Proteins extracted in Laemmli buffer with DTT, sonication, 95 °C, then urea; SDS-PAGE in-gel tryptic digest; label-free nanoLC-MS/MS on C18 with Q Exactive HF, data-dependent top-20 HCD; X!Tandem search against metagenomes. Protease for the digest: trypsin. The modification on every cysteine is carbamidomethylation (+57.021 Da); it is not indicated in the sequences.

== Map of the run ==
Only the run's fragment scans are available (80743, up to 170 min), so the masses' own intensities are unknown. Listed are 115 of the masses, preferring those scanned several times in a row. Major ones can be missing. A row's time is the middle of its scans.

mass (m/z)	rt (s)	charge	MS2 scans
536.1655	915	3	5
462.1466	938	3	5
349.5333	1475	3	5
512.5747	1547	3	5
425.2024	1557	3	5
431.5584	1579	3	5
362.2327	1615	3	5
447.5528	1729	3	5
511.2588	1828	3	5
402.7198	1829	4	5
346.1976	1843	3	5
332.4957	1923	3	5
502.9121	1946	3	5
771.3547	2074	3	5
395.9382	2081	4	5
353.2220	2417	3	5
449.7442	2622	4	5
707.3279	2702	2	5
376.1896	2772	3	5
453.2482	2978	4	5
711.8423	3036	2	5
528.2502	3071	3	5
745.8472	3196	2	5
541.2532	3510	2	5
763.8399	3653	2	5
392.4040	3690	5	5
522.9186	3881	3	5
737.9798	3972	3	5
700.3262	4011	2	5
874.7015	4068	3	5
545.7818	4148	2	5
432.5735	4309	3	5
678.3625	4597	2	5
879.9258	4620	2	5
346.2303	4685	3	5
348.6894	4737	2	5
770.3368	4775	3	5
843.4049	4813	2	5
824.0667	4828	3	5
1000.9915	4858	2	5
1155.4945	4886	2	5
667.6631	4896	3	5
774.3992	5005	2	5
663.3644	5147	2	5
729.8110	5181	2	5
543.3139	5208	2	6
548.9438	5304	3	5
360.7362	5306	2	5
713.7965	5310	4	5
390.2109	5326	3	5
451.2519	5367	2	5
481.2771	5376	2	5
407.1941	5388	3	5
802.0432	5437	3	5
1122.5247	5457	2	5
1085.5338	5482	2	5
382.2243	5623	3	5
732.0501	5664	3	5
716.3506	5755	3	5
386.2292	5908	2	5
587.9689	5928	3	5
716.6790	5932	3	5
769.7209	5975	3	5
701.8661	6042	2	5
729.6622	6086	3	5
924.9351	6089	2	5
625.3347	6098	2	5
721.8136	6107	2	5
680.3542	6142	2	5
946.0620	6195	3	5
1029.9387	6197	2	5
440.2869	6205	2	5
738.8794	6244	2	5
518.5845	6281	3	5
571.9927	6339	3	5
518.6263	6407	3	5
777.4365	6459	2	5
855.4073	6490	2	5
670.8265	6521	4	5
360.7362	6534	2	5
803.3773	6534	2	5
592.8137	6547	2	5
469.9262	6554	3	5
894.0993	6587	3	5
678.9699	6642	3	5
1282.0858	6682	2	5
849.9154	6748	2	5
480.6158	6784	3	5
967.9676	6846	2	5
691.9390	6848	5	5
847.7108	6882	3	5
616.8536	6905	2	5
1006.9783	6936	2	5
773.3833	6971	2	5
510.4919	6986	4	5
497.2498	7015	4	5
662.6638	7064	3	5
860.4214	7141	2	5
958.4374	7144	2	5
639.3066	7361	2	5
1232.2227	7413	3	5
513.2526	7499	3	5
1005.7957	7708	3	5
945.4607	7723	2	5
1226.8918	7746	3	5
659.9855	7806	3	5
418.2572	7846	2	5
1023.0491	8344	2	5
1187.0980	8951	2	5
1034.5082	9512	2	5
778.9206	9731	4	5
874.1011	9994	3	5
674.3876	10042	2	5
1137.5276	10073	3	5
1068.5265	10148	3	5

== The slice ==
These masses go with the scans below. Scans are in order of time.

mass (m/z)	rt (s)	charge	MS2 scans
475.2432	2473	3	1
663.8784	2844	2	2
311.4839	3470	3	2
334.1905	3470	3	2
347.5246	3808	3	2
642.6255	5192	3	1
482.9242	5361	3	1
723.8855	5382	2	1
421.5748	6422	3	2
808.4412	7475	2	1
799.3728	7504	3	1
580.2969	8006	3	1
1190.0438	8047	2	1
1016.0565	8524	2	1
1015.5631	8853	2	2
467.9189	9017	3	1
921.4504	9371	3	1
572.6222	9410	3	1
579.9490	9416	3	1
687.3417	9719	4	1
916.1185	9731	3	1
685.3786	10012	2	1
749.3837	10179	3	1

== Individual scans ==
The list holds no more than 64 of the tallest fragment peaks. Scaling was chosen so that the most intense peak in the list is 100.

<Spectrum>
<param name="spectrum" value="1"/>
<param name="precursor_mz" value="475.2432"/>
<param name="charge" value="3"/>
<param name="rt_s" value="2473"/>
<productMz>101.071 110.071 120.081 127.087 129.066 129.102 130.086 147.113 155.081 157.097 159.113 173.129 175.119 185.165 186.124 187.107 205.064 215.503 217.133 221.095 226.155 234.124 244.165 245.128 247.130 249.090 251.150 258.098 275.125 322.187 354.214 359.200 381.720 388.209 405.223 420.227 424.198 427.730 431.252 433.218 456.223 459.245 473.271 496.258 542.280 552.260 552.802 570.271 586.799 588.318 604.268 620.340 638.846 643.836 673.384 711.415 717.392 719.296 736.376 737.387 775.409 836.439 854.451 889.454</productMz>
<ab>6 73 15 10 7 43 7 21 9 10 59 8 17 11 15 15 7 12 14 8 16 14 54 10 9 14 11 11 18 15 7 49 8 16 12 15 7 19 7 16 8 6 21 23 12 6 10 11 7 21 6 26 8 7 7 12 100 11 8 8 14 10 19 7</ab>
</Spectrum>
Peptide: M[+15.9949]TAIHHPFTQPK
How sure: 99%
Fragment annotation:
101.071 Imm-Q
110.071 Imm-H
120.081 Imm-F
129.102 y1-H2O
130.086 y1-NH3
147.113 y1
217.133 internal PF-CO
221.095 a2
226.155 y2-H2O
244.165 y2
245.128 internal PF
247.130 internal HH-CO
249.090 b2
251.150 internal IH
275.125 internal HH
322.187 internal AIH
354.214 y3-H2O
359.200 y6++
388.209 internal IHH
427.730 y7++
459.245 internal AIHH
473.271 y4
496.258 y8++
552.260 b5-H2O
552.802 y9++
570.271 b5
588.318 y10++
620.340 y5
638.846 y11++
717.392 y6
836.439 y7-H2O
854.451 y7

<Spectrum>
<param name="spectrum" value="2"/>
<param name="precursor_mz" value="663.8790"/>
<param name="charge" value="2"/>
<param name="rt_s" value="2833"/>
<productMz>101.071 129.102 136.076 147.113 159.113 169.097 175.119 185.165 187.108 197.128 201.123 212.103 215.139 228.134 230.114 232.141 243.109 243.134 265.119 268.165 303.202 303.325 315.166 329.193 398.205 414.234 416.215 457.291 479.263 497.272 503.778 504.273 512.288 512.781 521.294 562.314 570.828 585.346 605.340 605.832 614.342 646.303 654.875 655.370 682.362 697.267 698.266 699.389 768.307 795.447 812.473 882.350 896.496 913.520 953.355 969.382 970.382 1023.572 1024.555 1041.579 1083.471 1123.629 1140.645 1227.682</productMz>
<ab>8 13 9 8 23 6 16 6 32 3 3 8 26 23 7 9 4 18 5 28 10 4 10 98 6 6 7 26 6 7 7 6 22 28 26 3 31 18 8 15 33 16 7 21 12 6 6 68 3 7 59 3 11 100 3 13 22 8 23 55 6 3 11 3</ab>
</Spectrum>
Peptide: VSVQTLNQKPGR
How sure: 99%
Fragment annotation:
101.071 Imm-Q
159.113 a2
169.097 b2-H2O
175.119 y1
187.108 b2
197.128 internal TL-H2O
212.103 internal QT-H2O
215.139 internal TL
228.134 internal VQ
230.114 internal QT
232.141 y2
243.109 internal NQ
268.165 b3-H2O
315.166 internal SVQ
329.193 y3
414.234 b4
416.215 internal SVQT
457.291 y4
497.272 b5-H2O
512.288 y9-H2O++
512.781 y9-NH3++
521.294 y9++
562.314 y10-NH3++
570.828 y10++
585.346 y5
605.340 y11-H2O++
605.832 y11-NH3++
614.342 y11++
654.875 precursor-H2O++
655.370 precursor-NH3++
682.362 y6-NH3
699.389 y6
795.447 y7-NH3
812.473 y7
896.496 y8-NH3
913.520 y8
1023.572 y9-H2O
1024.555 y9-NH3
1041.579 y9
1123.629 y10-NH3
1140.645 y10
1227.682 y11

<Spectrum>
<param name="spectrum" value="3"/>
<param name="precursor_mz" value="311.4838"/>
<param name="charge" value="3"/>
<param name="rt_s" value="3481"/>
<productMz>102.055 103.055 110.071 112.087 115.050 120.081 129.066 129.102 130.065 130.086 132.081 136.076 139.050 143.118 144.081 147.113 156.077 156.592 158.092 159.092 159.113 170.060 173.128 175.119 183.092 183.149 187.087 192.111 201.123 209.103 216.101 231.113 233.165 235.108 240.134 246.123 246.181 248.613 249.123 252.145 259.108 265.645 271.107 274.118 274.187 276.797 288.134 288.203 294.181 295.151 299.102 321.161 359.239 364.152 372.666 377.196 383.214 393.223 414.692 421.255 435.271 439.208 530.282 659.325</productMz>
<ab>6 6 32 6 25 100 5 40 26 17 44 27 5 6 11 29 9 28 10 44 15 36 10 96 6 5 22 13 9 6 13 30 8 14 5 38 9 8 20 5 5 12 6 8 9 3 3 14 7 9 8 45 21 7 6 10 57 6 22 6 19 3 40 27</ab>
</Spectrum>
Peptide: SWEFAHR
How sure: 85%
Close rivals: another sequence or form (15%)
Fragment annotation:
102.055 Imm-E
110.071 Imm-H
112.087 Imm-R-NH3
120.081 Imm-F
156.592 y2++
158.092 y1-NH3
159.092 Imm-W
175.119 y1
192.111 y3++
209.103 internal AH
246.123 a2
265.645 y4++
274.118 b2
295.151 y2-NH3
321.161 y5-H2O++
383.214 y3
414.692 y6-NH3++
530.282 y4
659.325 y5

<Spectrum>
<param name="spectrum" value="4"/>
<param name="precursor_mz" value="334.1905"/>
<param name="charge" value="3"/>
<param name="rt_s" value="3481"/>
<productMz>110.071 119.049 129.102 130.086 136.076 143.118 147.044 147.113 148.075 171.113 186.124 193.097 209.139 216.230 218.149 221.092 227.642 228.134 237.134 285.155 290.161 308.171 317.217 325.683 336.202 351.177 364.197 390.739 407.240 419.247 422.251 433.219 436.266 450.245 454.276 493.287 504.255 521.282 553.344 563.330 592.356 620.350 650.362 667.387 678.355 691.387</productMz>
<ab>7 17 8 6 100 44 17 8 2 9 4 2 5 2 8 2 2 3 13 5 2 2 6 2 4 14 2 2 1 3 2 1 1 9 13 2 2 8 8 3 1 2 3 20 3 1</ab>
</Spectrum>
Peptide: YGLNVHVAK
How sure: 99%
Fragment annotation:
110.071 Imm-H
129.102 y1-H2O
130.086 y1-NH3
136.076 Imm-Y
143.118 internal GL-CO
147.113 y1
171.113 internal GL
193.097 a2
209.139 internal VH-CO
218.149 y2
221.092 b2
227.642 y4++
228.134 internal LN
237.134 internal VH
285.155 internal GLN
308.171 internal HVA
317.217 y3
325.683 y6-NH3++
336.202 internal VHV
351.177 internal NVH
390.739 y7++
407.240 internal VHVA
419.247 y8++
436.266 y4-H2O
450.245 internal NVHV
454.276 y4
553.344 y5
650.362 y6-NH3
667.387 y6

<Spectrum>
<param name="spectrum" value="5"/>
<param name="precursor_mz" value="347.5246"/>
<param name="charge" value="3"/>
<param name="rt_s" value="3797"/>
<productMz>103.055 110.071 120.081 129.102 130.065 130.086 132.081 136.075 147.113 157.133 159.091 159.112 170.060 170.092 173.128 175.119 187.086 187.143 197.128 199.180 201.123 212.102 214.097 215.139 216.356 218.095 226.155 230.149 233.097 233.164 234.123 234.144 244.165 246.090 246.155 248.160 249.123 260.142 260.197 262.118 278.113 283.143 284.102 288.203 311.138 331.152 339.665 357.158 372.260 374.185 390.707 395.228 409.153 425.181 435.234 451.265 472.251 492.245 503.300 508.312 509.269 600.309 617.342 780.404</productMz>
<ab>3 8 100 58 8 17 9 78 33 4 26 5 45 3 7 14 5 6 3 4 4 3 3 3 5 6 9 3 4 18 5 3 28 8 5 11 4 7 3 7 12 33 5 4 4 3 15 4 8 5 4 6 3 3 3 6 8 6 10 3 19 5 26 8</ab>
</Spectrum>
Peptide: unassigned

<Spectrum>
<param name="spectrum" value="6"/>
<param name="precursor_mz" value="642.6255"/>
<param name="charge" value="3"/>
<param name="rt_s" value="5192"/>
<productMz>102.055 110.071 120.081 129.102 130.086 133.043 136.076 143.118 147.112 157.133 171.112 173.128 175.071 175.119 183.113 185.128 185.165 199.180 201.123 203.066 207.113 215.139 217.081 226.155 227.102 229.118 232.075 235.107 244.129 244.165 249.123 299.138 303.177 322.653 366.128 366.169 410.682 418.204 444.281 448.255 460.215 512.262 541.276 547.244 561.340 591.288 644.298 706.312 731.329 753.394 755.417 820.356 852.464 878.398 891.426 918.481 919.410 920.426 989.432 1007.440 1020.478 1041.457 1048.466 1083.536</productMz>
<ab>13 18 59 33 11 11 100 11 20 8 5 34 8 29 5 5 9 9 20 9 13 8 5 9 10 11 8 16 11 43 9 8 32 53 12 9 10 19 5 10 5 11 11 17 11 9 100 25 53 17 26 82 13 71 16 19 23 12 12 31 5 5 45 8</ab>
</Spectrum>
Peptide: ARDFTDNVEFSPEDAGR
How sure: 99%
Fragment annotation:
102.055 Imm-E
120.081 Imm-F
175.119 y1
201.123 internal VE-CO
207.113 internal FS-CO
217.081 internal TD
227.102 internal PE
229.118 internal VE
235.107 internal FS
249.123 internal FT
303.177 y3
322.653 y6++
366.169 y7++
410.682 b7++
418.204 y4
460.215 b8++
547.244 y5
591.288 b5
644.298 y6
706.312 b6
731.329 y7
820.356 b7
878.398 y8
989.432 y9-H2O
1007.440 y9
1020.478 a9
1048.466 b9

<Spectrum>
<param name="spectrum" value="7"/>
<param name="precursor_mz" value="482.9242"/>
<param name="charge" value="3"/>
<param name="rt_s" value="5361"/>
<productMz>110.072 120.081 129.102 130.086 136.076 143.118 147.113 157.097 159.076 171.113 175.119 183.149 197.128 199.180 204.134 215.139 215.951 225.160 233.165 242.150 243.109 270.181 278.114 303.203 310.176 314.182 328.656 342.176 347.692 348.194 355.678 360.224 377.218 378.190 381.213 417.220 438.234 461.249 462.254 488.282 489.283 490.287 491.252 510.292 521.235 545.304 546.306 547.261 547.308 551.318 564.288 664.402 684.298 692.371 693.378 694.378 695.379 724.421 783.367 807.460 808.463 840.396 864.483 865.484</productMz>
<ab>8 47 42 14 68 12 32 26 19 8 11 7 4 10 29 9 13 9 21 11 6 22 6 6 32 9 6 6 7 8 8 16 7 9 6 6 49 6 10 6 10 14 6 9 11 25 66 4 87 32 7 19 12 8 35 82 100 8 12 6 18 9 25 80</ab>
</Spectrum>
Peptide: YNKDYVLIGAYK
How sure: 99%
Fragment annotation:
129.102 y1-H2O
130.086 y1-NH3
136.076 Imm-Y
147.113 y1
242.150 internal IGA
278.114 b2
310.176 y2
381.213 y3
438.234 y4
491.252 internal DYVL
521.235 b4
551.318 y5
664.402 y6
684.298 b5
783.367 b6

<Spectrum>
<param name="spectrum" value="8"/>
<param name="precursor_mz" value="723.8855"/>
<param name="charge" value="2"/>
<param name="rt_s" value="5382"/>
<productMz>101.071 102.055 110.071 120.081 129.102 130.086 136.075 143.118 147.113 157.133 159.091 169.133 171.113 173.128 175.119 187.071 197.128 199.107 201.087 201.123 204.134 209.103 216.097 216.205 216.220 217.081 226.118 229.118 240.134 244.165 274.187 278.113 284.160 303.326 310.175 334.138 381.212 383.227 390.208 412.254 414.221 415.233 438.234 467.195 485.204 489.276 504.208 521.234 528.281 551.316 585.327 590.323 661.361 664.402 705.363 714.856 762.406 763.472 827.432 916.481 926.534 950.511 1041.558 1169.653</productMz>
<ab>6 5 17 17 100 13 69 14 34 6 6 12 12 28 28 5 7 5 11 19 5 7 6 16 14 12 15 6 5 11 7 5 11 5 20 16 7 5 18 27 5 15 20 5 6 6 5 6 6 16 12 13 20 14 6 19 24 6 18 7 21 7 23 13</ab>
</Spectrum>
The same neutral mass as scan 7, in a different charge state and at about the same time. The peaks in common include that scan's b2, b4, y1, y2, y3, y4, y5 and y6.
Peptide: YNKDYVLIGAYK
How sure: 99%
Fragment annotation:
129.102 y1-H2O
130.086 y1-NH3
136.075 Imm-Y
147.113 y1
278.113 b2
310.175 y2
381.212 y3
438.234 y4
504.208 b4-NH3
521.234 b4
551.316 y5
585.327 y10++
664.402 y6
763.472 y7
926.534 y8
1041.558 y9
1169.653 y10

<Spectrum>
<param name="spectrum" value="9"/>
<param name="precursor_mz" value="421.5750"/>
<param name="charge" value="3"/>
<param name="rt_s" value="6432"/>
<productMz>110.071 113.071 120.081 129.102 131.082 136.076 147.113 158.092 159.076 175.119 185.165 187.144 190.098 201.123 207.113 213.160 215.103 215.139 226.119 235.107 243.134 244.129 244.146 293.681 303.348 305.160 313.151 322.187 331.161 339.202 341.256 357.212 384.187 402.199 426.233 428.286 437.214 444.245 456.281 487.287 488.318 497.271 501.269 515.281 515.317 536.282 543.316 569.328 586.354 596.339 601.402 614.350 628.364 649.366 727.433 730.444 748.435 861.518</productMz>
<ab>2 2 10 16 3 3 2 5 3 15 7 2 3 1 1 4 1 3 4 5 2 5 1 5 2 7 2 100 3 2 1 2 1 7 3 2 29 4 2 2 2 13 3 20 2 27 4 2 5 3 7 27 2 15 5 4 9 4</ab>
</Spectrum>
Peptide: ASDKLVLVDFR
How sure: 99%
Fragment annotation:
120.081 Imm-F
131.082 a2
158.092 y1-NH3
159.076 b2
175.119 y1
185.165 internal LV-CO
213.160 internal LV
215.103 internal VD
244.129 internal DK
305.160 y2-NH3
313.151 internal SDK-H2O
322.187 y2
331.161 internal SDK
341.256 internal KLV
357.212 internal DKL
384.187 b4-H2O
402.199 b4
437.214 y3
444.245 internal SDKL
456.281 internal DKLV
487.287 a5
497.271 b5-H2O
515.281 b5
536.282 y4
586.354 a6
596.339 y10++
614.350 b6
649.366 y5
727.433 b7
748.435 y6
861.518 y7

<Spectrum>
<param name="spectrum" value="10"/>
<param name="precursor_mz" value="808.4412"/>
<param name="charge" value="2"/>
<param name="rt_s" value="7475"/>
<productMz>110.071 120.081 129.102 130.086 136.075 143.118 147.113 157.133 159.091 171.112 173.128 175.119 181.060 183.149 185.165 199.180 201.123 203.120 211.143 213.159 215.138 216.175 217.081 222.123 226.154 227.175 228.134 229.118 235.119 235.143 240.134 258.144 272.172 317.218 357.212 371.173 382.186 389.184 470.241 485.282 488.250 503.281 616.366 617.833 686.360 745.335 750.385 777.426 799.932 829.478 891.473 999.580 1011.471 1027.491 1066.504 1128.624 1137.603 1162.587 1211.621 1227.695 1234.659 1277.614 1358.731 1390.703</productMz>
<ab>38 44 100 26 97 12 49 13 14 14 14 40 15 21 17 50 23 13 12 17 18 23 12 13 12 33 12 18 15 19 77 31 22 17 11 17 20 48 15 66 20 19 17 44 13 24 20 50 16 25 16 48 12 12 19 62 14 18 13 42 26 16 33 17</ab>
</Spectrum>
Peptide: EKMVEGINVLADAVK
How sure: 99%
Fragment annotation:
129.102 y1-H2O
130.086 y1-NH3
147.113 y1
240.134 b2-H2O
258.144 b2
317.218 y3
371.173 b3-H2O
389.184 b3
470.241 b4-H2O
488.250 b4
503.281 y5
616.366 y6
799.932 precursor-NH3++
829.478 y8
999.580 y10
1128.624 y11
1227.695 y12
1358.731 y13

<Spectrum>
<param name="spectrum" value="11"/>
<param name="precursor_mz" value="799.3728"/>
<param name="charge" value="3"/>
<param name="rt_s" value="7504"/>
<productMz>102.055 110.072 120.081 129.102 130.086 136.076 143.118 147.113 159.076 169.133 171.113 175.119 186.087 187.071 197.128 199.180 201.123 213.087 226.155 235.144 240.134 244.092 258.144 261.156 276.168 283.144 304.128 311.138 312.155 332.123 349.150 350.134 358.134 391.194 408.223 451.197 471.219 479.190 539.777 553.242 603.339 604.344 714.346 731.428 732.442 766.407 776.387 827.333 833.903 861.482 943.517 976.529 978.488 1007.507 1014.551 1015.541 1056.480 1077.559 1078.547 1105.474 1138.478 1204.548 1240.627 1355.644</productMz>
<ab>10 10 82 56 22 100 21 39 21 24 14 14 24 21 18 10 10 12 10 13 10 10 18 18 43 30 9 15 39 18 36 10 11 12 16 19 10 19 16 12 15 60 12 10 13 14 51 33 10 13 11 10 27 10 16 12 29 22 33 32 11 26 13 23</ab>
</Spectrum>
Peptide: QGYFYADPVDYTDEKPVFNK
How sure: 99%
Fragment annotation:
102.055 Imm-E
120.081 Imm-F
129.102 y1-H2O
130.086 y1-NH3
136.076 Imm-Y
147.113 y1
169.133 internal PV-CO
186.087 b2
197.128 internal PV
213.087 internal DP
226.155 internal KP
240.134 internal EK-H2O
258.144 internal EK
261.156 y2
283.144 internal YF-CO
311.138 internal YF
312.155 internal DPV
332.123 b3-NH3
349.150 b3
350.134 internal YAD
391.194 y3-NH3
408.223 y3
479.190 b4-NH3
604.344 y5
732.442 y6
776.387 y13++
827.333 b7-H2O
833.903 y14++
861.482 y7
1077.559 y9
1138.478 b10-H2O
1240.627 y10
1355.644 y11
Likely co-fragmented peptide: DAGNLDKFDEVIAEM[+15.9949]KEVVEK (3+, m/z 799.06): b2 187.071, b3 244.092, b4 358.134, b5 471.219, y5 603.339, b7 714.346, y6 731.428, y8 1007.507, y9 1078.547, b10 1105.474, b11 1204.548

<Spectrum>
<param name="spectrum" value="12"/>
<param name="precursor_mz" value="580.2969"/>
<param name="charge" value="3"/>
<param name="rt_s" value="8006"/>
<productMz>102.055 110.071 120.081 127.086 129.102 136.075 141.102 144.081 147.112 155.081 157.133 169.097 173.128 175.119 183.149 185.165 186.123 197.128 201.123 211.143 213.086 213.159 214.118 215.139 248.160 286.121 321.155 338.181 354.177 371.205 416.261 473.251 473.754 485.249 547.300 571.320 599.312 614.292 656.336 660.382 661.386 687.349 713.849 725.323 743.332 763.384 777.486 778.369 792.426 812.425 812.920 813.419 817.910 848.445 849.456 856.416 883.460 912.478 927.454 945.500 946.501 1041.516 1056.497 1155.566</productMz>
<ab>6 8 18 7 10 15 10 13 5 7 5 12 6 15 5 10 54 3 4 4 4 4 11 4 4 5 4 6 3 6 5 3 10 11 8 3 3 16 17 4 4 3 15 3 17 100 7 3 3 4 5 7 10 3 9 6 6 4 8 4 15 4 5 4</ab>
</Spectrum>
Peptide: NVVDRVEALEEFYR
How sure: 99%
Fragment annotation:
102.055 Imm-E
120.081 Imm-F
136.075 Imm-Y
175.119 y1
186.123 a2
214.118 b2
321.155 y2-NH3
338.181 y2
371.205 internal VDR
485.249 y3
614.292 y4
656.336 y10++
713.849 y11++
725.323 y5-H2O
743.332 y5
763.384 y12++
812.425 b7
812.920 y13++
813.419 y13++ 13C
856.416 y6
883.460 b8
927.454 y7
1056.497 y8
1155.566 y9

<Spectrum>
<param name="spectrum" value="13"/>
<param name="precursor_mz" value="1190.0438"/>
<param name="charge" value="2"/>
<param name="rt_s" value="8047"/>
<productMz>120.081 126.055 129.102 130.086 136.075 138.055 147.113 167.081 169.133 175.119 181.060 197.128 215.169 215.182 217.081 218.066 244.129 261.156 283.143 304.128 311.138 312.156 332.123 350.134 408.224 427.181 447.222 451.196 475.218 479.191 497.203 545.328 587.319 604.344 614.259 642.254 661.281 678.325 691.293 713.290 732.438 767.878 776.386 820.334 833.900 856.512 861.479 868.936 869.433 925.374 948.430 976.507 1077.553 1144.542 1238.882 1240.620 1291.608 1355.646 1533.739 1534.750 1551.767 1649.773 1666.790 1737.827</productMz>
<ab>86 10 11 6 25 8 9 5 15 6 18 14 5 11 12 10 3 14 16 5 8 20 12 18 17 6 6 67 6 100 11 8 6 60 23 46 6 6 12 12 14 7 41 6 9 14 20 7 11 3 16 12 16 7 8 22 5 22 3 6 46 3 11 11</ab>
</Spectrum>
Compared with scan 11, this peptide measures about 17.02 Da lighter. The peaks in common include that scan's y5, y6, y7, y9, y10, y11, y13++ and y14++. Moved by the same mass: scan 11's b3 to 332.123.
Peptide: [-17.0265]-QGYFYADPVDYTDEKPVFNK
How sure: 99%
Fragment annotation:
120.081 Imm-F
129.102 y1-H2O
130.086 y1-NH3
136.075 Imm-Y
147.113 y1
169.133 internal PV-CO
197.128 internal PV
217.081 internal TD
244.129 y2-NH3
261.156 y2
283.143 internal YF-CO
304.128 a3
311.138 internal YF
312.156 internal DPV
332.123 b3
350.134 internal YAD
408.224 y3
427.181 internal DPVD
451.196 a4
475.218 internal PVDY
479.191 b4
497.203 internal FYAD
587.319 y5-NH3
604.344 y5
614.259 a5
642.254 b5
678.325 y11++
691.293 internal PVDYTD
713.290 b6
732.438 y6
767.878 y13-NH3++
776.386 y13++
833.900 y14++
861.479 y7
925.374 b8
976.507 y8
1077.553 y9
1240.620 y10
1355.646 y11
1534.750 y13-NH3
1551.767 y13
1649.773 y14-NH3
1666.790 y14
1737.827 y15

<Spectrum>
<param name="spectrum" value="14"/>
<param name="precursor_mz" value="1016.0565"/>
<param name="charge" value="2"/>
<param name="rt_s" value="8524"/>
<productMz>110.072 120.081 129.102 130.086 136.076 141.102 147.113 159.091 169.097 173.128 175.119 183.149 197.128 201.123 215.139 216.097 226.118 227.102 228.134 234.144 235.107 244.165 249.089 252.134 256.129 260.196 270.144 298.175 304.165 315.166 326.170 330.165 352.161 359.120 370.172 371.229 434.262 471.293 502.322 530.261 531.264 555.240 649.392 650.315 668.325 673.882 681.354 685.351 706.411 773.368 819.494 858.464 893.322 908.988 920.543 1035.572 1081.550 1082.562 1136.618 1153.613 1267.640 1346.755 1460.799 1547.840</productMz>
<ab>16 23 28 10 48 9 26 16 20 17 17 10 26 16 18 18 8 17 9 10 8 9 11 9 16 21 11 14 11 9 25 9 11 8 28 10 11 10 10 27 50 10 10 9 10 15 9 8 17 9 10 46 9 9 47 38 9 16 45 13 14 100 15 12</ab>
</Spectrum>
Peptide: ITTPASNPITN[+0.9840]TIGFEILK
How sure: 99%
Fragment annotation:
120.081 Imm-F
129.102 y1-H2O
130.086 y1-NH3
141.102 internal PA-CO
147.113 y1
169.097 internal PA
197.128 b2-H2O
215.139 b2
252.134 internal TPA-H2O
256.129 internal PAS
260.196 y2
270.144 internal TPA
298.175 b3-H2O
330.165 internal ITN[+0.9840]
370.172 internal PASN
502.322 y4
649.392 y5
668.325 b7-NH3
673.882 y12++
685.351 b7
706.411 y6
819.494 y7
858.464 y16++
908.988 y17++
920.543 y8
1035.572 y9
1136.618 y10
1346.755 y12
1460.799 y13
1547.840 y14

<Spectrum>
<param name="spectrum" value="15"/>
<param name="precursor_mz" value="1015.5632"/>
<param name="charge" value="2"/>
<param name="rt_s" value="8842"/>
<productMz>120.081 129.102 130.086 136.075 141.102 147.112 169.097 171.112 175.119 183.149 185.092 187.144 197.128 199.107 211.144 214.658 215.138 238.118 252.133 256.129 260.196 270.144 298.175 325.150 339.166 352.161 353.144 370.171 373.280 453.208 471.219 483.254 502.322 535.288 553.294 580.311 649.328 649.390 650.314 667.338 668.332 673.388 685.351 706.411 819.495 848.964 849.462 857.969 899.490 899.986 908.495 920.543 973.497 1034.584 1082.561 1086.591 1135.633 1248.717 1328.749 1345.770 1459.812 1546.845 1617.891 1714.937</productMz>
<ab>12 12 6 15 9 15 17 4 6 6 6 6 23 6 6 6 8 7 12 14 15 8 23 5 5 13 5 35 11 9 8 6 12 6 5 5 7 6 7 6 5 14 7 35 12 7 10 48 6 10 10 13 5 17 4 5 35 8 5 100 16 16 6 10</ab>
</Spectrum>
Compared with scan 14, the neutral mass is about 0.99 Da lighter. The peaks in common include scan 14's b7, y1, y2, y4, y5, y6, y7 and y8. Shifted by that mass, divided by the ion's charge: scan 14's y9 to 1034.584, y10 to 1135.633, y12 to 1345.770, y12++ to 673.388, y13 to 1459.812.
Peptide: ITTPASNPITNTIGFEILK
How sure: 99%
Fragment annotation:
120.081 Imm-F
129.102 y1-H2O
130.086 y1-NH3
141.102 internal PA-CO
147.112 y1
169.097 internal PA
171.112 internal IG
183.149 internal PI-CO
187.144 a2
197.128 b2-H2O
199.107 internal TP
211.144 internal PI
215.138 b2
238.118 internal PAS-H2O
252.133 internal TPA-H2O
256.129 internal PAS
260.196 y2
270.144 internal TPA
298.175 b3-H2O
370.171 internal PASN
373.280 y3
502.322 y4
553.294 b6-H2O
580.311 internal PASNPI
649.390 y5
667.338 b7-H2O
673.388 y12++
685.351 b7
706.411 y6
819.495 y7
848.964 y16-H2O++
849.462 y16-NH3++
857.969 y16++
899.490 y17-H2O++
899.986 y17-NH3++
908.495 y17++
920.543 y8
1034.584 y9
1135.633 y10
1248.717 y11
1328.749 y12-NH3
1345.770 y12
1459.812 y13
1546.845 y14
1617.891 y15
1714.937 y16

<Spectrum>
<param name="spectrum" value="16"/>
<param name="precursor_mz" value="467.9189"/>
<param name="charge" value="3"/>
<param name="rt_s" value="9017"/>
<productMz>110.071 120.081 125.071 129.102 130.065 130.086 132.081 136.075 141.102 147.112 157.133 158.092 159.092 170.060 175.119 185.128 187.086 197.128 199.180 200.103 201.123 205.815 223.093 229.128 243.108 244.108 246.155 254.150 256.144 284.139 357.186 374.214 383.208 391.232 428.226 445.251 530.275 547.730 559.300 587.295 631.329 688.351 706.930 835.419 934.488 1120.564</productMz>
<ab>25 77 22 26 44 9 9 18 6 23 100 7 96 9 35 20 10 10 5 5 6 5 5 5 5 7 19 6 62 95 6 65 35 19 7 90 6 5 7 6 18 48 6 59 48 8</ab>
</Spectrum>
Peptide: AIPWVFGWAQAR
How sure: 99%
Fragment annotation:
120.081 Imm-F
157.133 a2
158.092 y1-NH3
159.092 Imm-W
175.119 y1
185.128 b2
200.103 internal AQ
229.128 y2-NH3
244.108 internal GW
246.155 y2
256.144 internal PW-CO
284.139 internal PW
357.186 y3-NH3
374.214 y3
383.208 internal PWV
428.226 y4-NH3
445.251 y4
530.275 internal PWVF
587.295 internal PWVFG
631.329 y5
688.351 y6
835.419 y7
934.488 y8
1120.564 y9

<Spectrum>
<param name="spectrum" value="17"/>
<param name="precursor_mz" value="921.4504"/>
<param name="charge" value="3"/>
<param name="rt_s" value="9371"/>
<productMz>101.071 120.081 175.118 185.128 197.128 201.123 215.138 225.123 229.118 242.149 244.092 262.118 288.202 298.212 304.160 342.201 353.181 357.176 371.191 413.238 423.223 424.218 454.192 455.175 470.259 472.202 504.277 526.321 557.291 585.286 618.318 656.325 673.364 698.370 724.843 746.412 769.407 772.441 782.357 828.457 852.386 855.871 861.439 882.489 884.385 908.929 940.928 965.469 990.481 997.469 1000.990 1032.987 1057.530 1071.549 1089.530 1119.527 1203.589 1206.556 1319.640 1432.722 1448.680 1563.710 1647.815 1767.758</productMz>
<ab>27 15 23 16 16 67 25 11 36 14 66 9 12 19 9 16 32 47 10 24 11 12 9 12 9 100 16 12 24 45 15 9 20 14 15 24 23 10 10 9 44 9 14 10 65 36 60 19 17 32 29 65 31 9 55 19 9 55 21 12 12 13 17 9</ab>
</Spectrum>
Peptide: DLQDIIAILGM[+15.9949]DELSEEDKNTVER
How sure: 99%
Fragment annotation:
101.071 Imm-Q
175.118 y1
185.128 internal IA
201.123 a2
229.118 b2
242.149 internal LQ
244.092 internal QD
298.212 internal IIA
304.160 y2
342.201 internal DII
357.176 b3
413.238 internal DIIA
454.192 b4-H2O
455.175 b4-NH3
470.259 internal LQDI
472.202 b4
504.277 y4
557.291 a5
585.286 b5
618.318 y5
698.370 b6
724.843 y12++
746.412 y6
769.407 b7
782.357 y13++
852.386 y15-CH4SO++
855.871 y14++
861.439 y7
882.489 b8
884.385 y15++
908.929 y16-CH4SO++
940.928 y16++
965.469 y17-CH4SO++
990.481 y8
997.469 y17++
1000.990 y18-CH4SO++
1032.987 y18++
1057.530 y19-CH4SO++
1089.530 y19++
1119.527 y9
1203.589 y21++
1206.556 y10
1319.640 y11
1448.680 y12
1563.710 y13
1767.758 y15

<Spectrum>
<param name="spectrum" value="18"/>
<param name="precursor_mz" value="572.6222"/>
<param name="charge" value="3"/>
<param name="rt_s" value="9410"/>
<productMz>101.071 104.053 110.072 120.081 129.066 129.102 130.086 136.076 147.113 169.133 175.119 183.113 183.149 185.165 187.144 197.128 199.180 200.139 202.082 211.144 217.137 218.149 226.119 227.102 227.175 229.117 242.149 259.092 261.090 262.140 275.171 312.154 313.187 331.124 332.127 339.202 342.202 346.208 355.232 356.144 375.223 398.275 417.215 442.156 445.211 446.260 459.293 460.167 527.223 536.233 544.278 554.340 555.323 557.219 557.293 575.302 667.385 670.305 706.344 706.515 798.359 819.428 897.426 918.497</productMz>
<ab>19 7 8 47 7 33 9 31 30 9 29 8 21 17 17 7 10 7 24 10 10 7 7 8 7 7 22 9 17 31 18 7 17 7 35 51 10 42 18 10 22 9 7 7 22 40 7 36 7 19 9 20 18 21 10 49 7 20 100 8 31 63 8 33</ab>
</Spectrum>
Peptide: SNEEPLQVIMDAIEK
How sure: 99%
Fragment annotation:
101.071 Imm-Q
104.053 Imm-M
129.102 y1-H2O
130.086 y1-NH3
147.113 y1
202.082 b2
331.124 b3
339.202 internal PLQ
356.144 internal EEP
442.156 b4-H2O
460.167 b4
557.219 b5
557.293 y5-H2O
575.302 y5
670.305 b6
706.344 y6
798.359 b7
819.428 y7
897.426 b8
918.497 y8

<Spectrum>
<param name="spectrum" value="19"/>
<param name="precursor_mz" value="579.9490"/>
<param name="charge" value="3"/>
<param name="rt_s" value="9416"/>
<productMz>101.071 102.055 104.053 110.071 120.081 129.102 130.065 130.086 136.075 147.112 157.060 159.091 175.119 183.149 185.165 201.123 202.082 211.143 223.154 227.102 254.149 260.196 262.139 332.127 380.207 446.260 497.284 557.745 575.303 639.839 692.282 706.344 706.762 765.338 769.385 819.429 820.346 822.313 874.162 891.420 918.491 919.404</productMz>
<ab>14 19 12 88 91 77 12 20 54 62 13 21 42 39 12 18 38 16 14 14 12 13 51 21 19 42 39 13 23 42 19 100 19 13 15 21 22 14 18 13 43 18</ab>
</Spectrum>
Compared with scan 18, this peptide measures about 21.98 Da heavier. Shared peaks include scan 18's b2, y1, y5, y6, y7 and y8. Moved by the same mass: scan 18's b6 to 692.282, b7 to 820.346, b8 to 919.404.
Peptide: SNEEPLQVIMDAIEK, carrying a sodium ion in place of a proton (+21.982 Da) at an undetermined site
How sure: 90%
Fragment annotation:
101.071 Imm-Q
102.055 Imm-E
104.053 Imm-M
129.102 y1-H2O
130.086 y1-NH3
147.112 y1
202.082 b2
575.303 y5
692.282 b6
706.344 y6
819.429 y7
820.346 b7
891.420 a8
918.491 y8
919.404 b8

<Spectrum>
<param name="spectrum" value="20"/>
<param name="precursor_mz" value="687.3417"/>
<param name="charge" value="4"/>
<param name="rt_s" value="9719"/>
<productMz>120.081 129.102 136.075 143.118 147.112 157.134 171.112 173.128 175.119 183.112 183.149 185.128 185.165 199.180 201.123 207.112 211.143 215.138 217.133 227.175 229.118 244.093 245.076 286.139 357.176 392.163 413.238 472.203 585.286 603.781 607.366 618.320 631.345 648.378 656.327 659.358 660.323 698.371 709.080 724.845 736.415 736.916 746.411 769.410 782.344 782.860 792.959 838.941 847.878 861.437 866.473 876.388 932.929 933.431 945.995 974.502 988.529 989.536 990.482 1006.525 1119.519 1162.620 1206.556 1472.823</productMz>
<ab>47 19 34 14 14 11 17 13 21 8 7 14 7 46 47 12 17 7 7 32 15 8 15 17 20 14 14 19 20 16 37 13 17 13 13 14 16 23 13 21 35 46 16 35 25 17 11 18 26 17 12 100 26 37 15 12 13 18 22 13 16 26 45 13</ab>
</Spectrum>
Compared with scan 17, the neutral mass is about 15.99 Da lighter. Shared peaks include scan 17's y1, y5, y6, y7, y8, y9, y10 and y12++. Shifted by that mass, divided by the ion's charge: scan 17's y14++ to 847.878, y15++ to 876.388, y16++ to 932.929.
Peptide: DLQDIIAILGMDELSEEDKNTVER
How sure: 99%
Fragment annotation:
175.119 y1
201.123 a2
229.118 b2
357.176 b3
413.238 internal DIIA
472.203 b4
585.286 b5
603.781 y10++
618.320 y5
660.323 y11++
698.371 b6
724.845 y12++
746.411 y6
769.410 b7
847.878 y14++
861.437 y7
876.388 y15++
932.929 y16++
933.431 y16++ 13C
990.482 y8
1119.519 y9
1206.556 y10

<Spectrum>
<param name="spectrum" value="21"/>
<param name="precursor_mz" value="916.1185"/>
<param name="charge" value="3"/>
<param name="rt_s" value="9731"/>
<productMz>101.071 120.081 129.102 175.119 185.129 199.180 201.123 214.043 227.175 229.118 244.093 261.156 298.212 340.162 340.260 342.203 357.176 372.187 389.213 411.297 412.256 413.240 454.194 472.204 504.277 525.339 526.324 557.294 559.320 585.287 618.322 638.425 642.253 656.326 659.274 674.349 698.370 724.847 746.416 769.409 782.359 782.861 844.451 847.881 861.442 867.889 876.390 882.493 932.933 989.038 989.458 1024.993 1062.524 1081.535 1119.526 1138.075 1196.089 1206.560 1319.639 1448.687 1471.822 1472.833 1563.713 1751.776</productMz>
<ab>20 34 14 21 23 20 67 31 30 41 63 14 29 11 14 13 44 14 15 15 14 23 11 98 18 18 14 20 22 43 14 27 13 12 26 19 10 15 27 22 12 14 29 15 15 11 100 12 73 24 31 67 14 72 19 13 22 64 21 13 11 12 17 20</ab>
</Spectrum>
The same neutral mass as scan 20, in a different charge state and at about the same time. Shared peaks include scan 20's y6, y7, y9, y10, y12++, y14++, y15++ and y16++.
Peptide: DLQDIIAILGMDELSEEDKNTVER
How sure: 99%
Fragment annotation:
101.071 Imm-Q
175.119 y1
185.129 internal IA
199.180 internal II-CO
201.123 a2
227.175 internal II
229.118 b2
244.093 internal QD
298.212 internal IIA
342.203 internal DII
357.176 b3
411.297 internal IIAI
413.240 internal DIIA
454.194 b4-H2O
472.204 b4
504.277 y4
557.294 a5
585.287 b5
618.322 y5
698.370 b6
724.847 y12++
746.416 y6
769.409 b7
782.359 y13++
782.861 y13++ 13C
847.881 y14++
861.442 y7
876.390 y15++
882.493 b8
932.933 y16++
1024.993 y18++
1081.535 y19++
1119.526 y9
1138.075 y20++
1206.560 y10
1319.639 y11
1448.687 y12
1563.713 y13
1751.776 y15

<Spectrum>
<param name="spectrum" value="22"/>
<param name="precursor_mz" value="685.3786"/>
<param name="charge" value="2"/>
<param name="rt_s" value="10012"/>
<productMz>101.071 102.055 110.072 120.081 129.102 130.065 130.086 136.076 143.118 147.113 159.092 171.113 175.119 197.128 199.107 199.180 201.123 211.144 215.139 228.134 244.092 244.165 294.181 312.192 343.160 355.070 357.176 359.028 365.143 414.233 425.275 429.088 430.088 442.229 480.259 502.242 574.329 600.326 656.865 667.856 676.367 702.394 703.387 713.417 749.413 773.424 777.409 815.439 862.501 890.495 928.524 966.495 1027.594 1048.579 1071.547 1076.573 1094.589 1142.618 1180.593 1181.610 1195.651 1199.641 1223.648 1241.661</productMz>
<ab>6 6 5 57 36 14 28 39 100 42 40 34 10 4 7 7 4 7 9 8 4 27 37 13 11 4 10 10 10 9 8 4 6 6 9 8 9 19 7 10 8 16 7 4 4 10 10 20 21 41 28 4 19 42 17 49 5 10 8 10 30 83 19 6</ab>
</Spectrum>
Peptide: unidentified

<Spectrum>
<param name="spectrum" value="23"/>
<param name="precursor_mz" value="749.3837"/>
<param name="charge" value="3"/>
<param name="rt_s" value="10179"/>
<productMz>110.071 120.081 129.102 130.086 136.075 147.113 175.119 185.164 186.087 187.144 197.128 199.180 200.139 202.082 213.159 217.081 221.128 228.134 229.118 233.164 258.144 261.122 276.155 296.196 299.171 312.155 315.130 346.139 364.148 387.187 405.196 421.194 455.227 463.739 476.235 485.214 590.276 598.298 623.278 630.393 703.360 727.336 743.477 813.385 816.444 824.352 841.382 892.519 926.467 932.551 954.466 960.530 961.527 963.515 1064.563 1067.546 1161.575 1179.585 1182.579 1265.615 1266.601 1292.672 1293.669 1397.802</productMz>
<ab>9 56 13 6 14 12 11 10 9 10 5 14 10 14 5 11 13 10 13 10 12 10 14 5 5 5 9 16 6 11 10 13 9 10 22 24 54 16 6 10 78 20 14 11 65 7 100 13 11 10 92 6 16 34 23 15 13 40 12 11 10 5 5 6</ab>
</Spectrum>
Peptide: FAHEIENIIDTFLINAEEK
How sure: 99%
Fragment annotation:
110.071 Imm-H
120.081 Imm-F
129.102 y1-H2O
130.086 y1-NH3
147.113 y1
186.087 internal NA
200.139 internal NI-CO
217.081 internal DT
228.134 internal NI
229.118 internal ID
258.144 y2-H2O
276.155 y2
299.171 internal INA
315.130 internal NAE
346.139 internal DTF-H2O
364.148 internal DTF
387.187 y3-H2O
405.196 y3
421.194 b7++
476.235 y4
485.214 b4
590.276 y5
598.298 b5
703.360 y6
727.336 b6
813.385 a7
816.444 y7
824.352 b7-NH3
841.382 b7
926.467 a8
954.466 b8
963.515 y8
1064.563 y9
1067.546 b9
1161.575 y10-H2O
1179.585 y10
1182.579 b10
1265.615 b11-H2O
1266.601 b11-NH3
1292.672 y11
1293.669 y11 13C

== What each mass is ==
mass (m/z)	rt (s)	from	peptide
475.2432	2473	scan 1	M[+15.9949]TAIHHPFTQPK
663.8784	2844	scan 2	VSVQTLNQKPGR
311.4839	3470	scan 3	SWEFAHR
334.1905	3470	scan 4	YGLNVHVAK
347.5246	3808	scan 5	unassigned
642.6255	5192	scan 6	ARDFTDNVEFSPEDAGR
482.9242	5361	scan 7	YNKDYVLIGAYK
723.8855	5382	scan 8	YNKDYVLIGAYK
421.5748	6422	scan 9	ASDKLVLVDFR
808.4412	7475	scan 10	EKMVEGINVLADAVK
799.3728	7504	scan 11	QGYFYADPVDYTDEKPVFNK
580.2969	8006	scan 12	NVVDRVEALEEFYR
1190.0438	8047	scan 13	[-17.0265]-QGYFYADPVDYTDEKPVFNK
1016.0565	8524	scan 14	ITTPASNPITN[+0.9840]TIGFEILK
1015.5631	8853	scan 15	ITTPASNPITNTIGFEILK
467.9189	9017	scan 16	AIPWVFGWAQAR
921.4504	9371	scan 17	DLQDIIAILGM[+15.9949]DELSEEDKNTVER
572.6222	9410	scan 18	SNEEPLQVIMDAIEK
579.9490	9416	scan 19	SNEEPLQVIMDAIEK + a sodium ion in place of a proton (+21.982 Da) (site open)
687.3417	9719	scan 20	DLQDIIAILGMDELSEEDKNTVER
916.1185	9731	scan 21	DLQDIIAILGMDELSEEDKNTVER
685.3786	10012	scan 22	unassigned
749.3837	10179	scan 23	FAHEIENIIDTFLINAEEK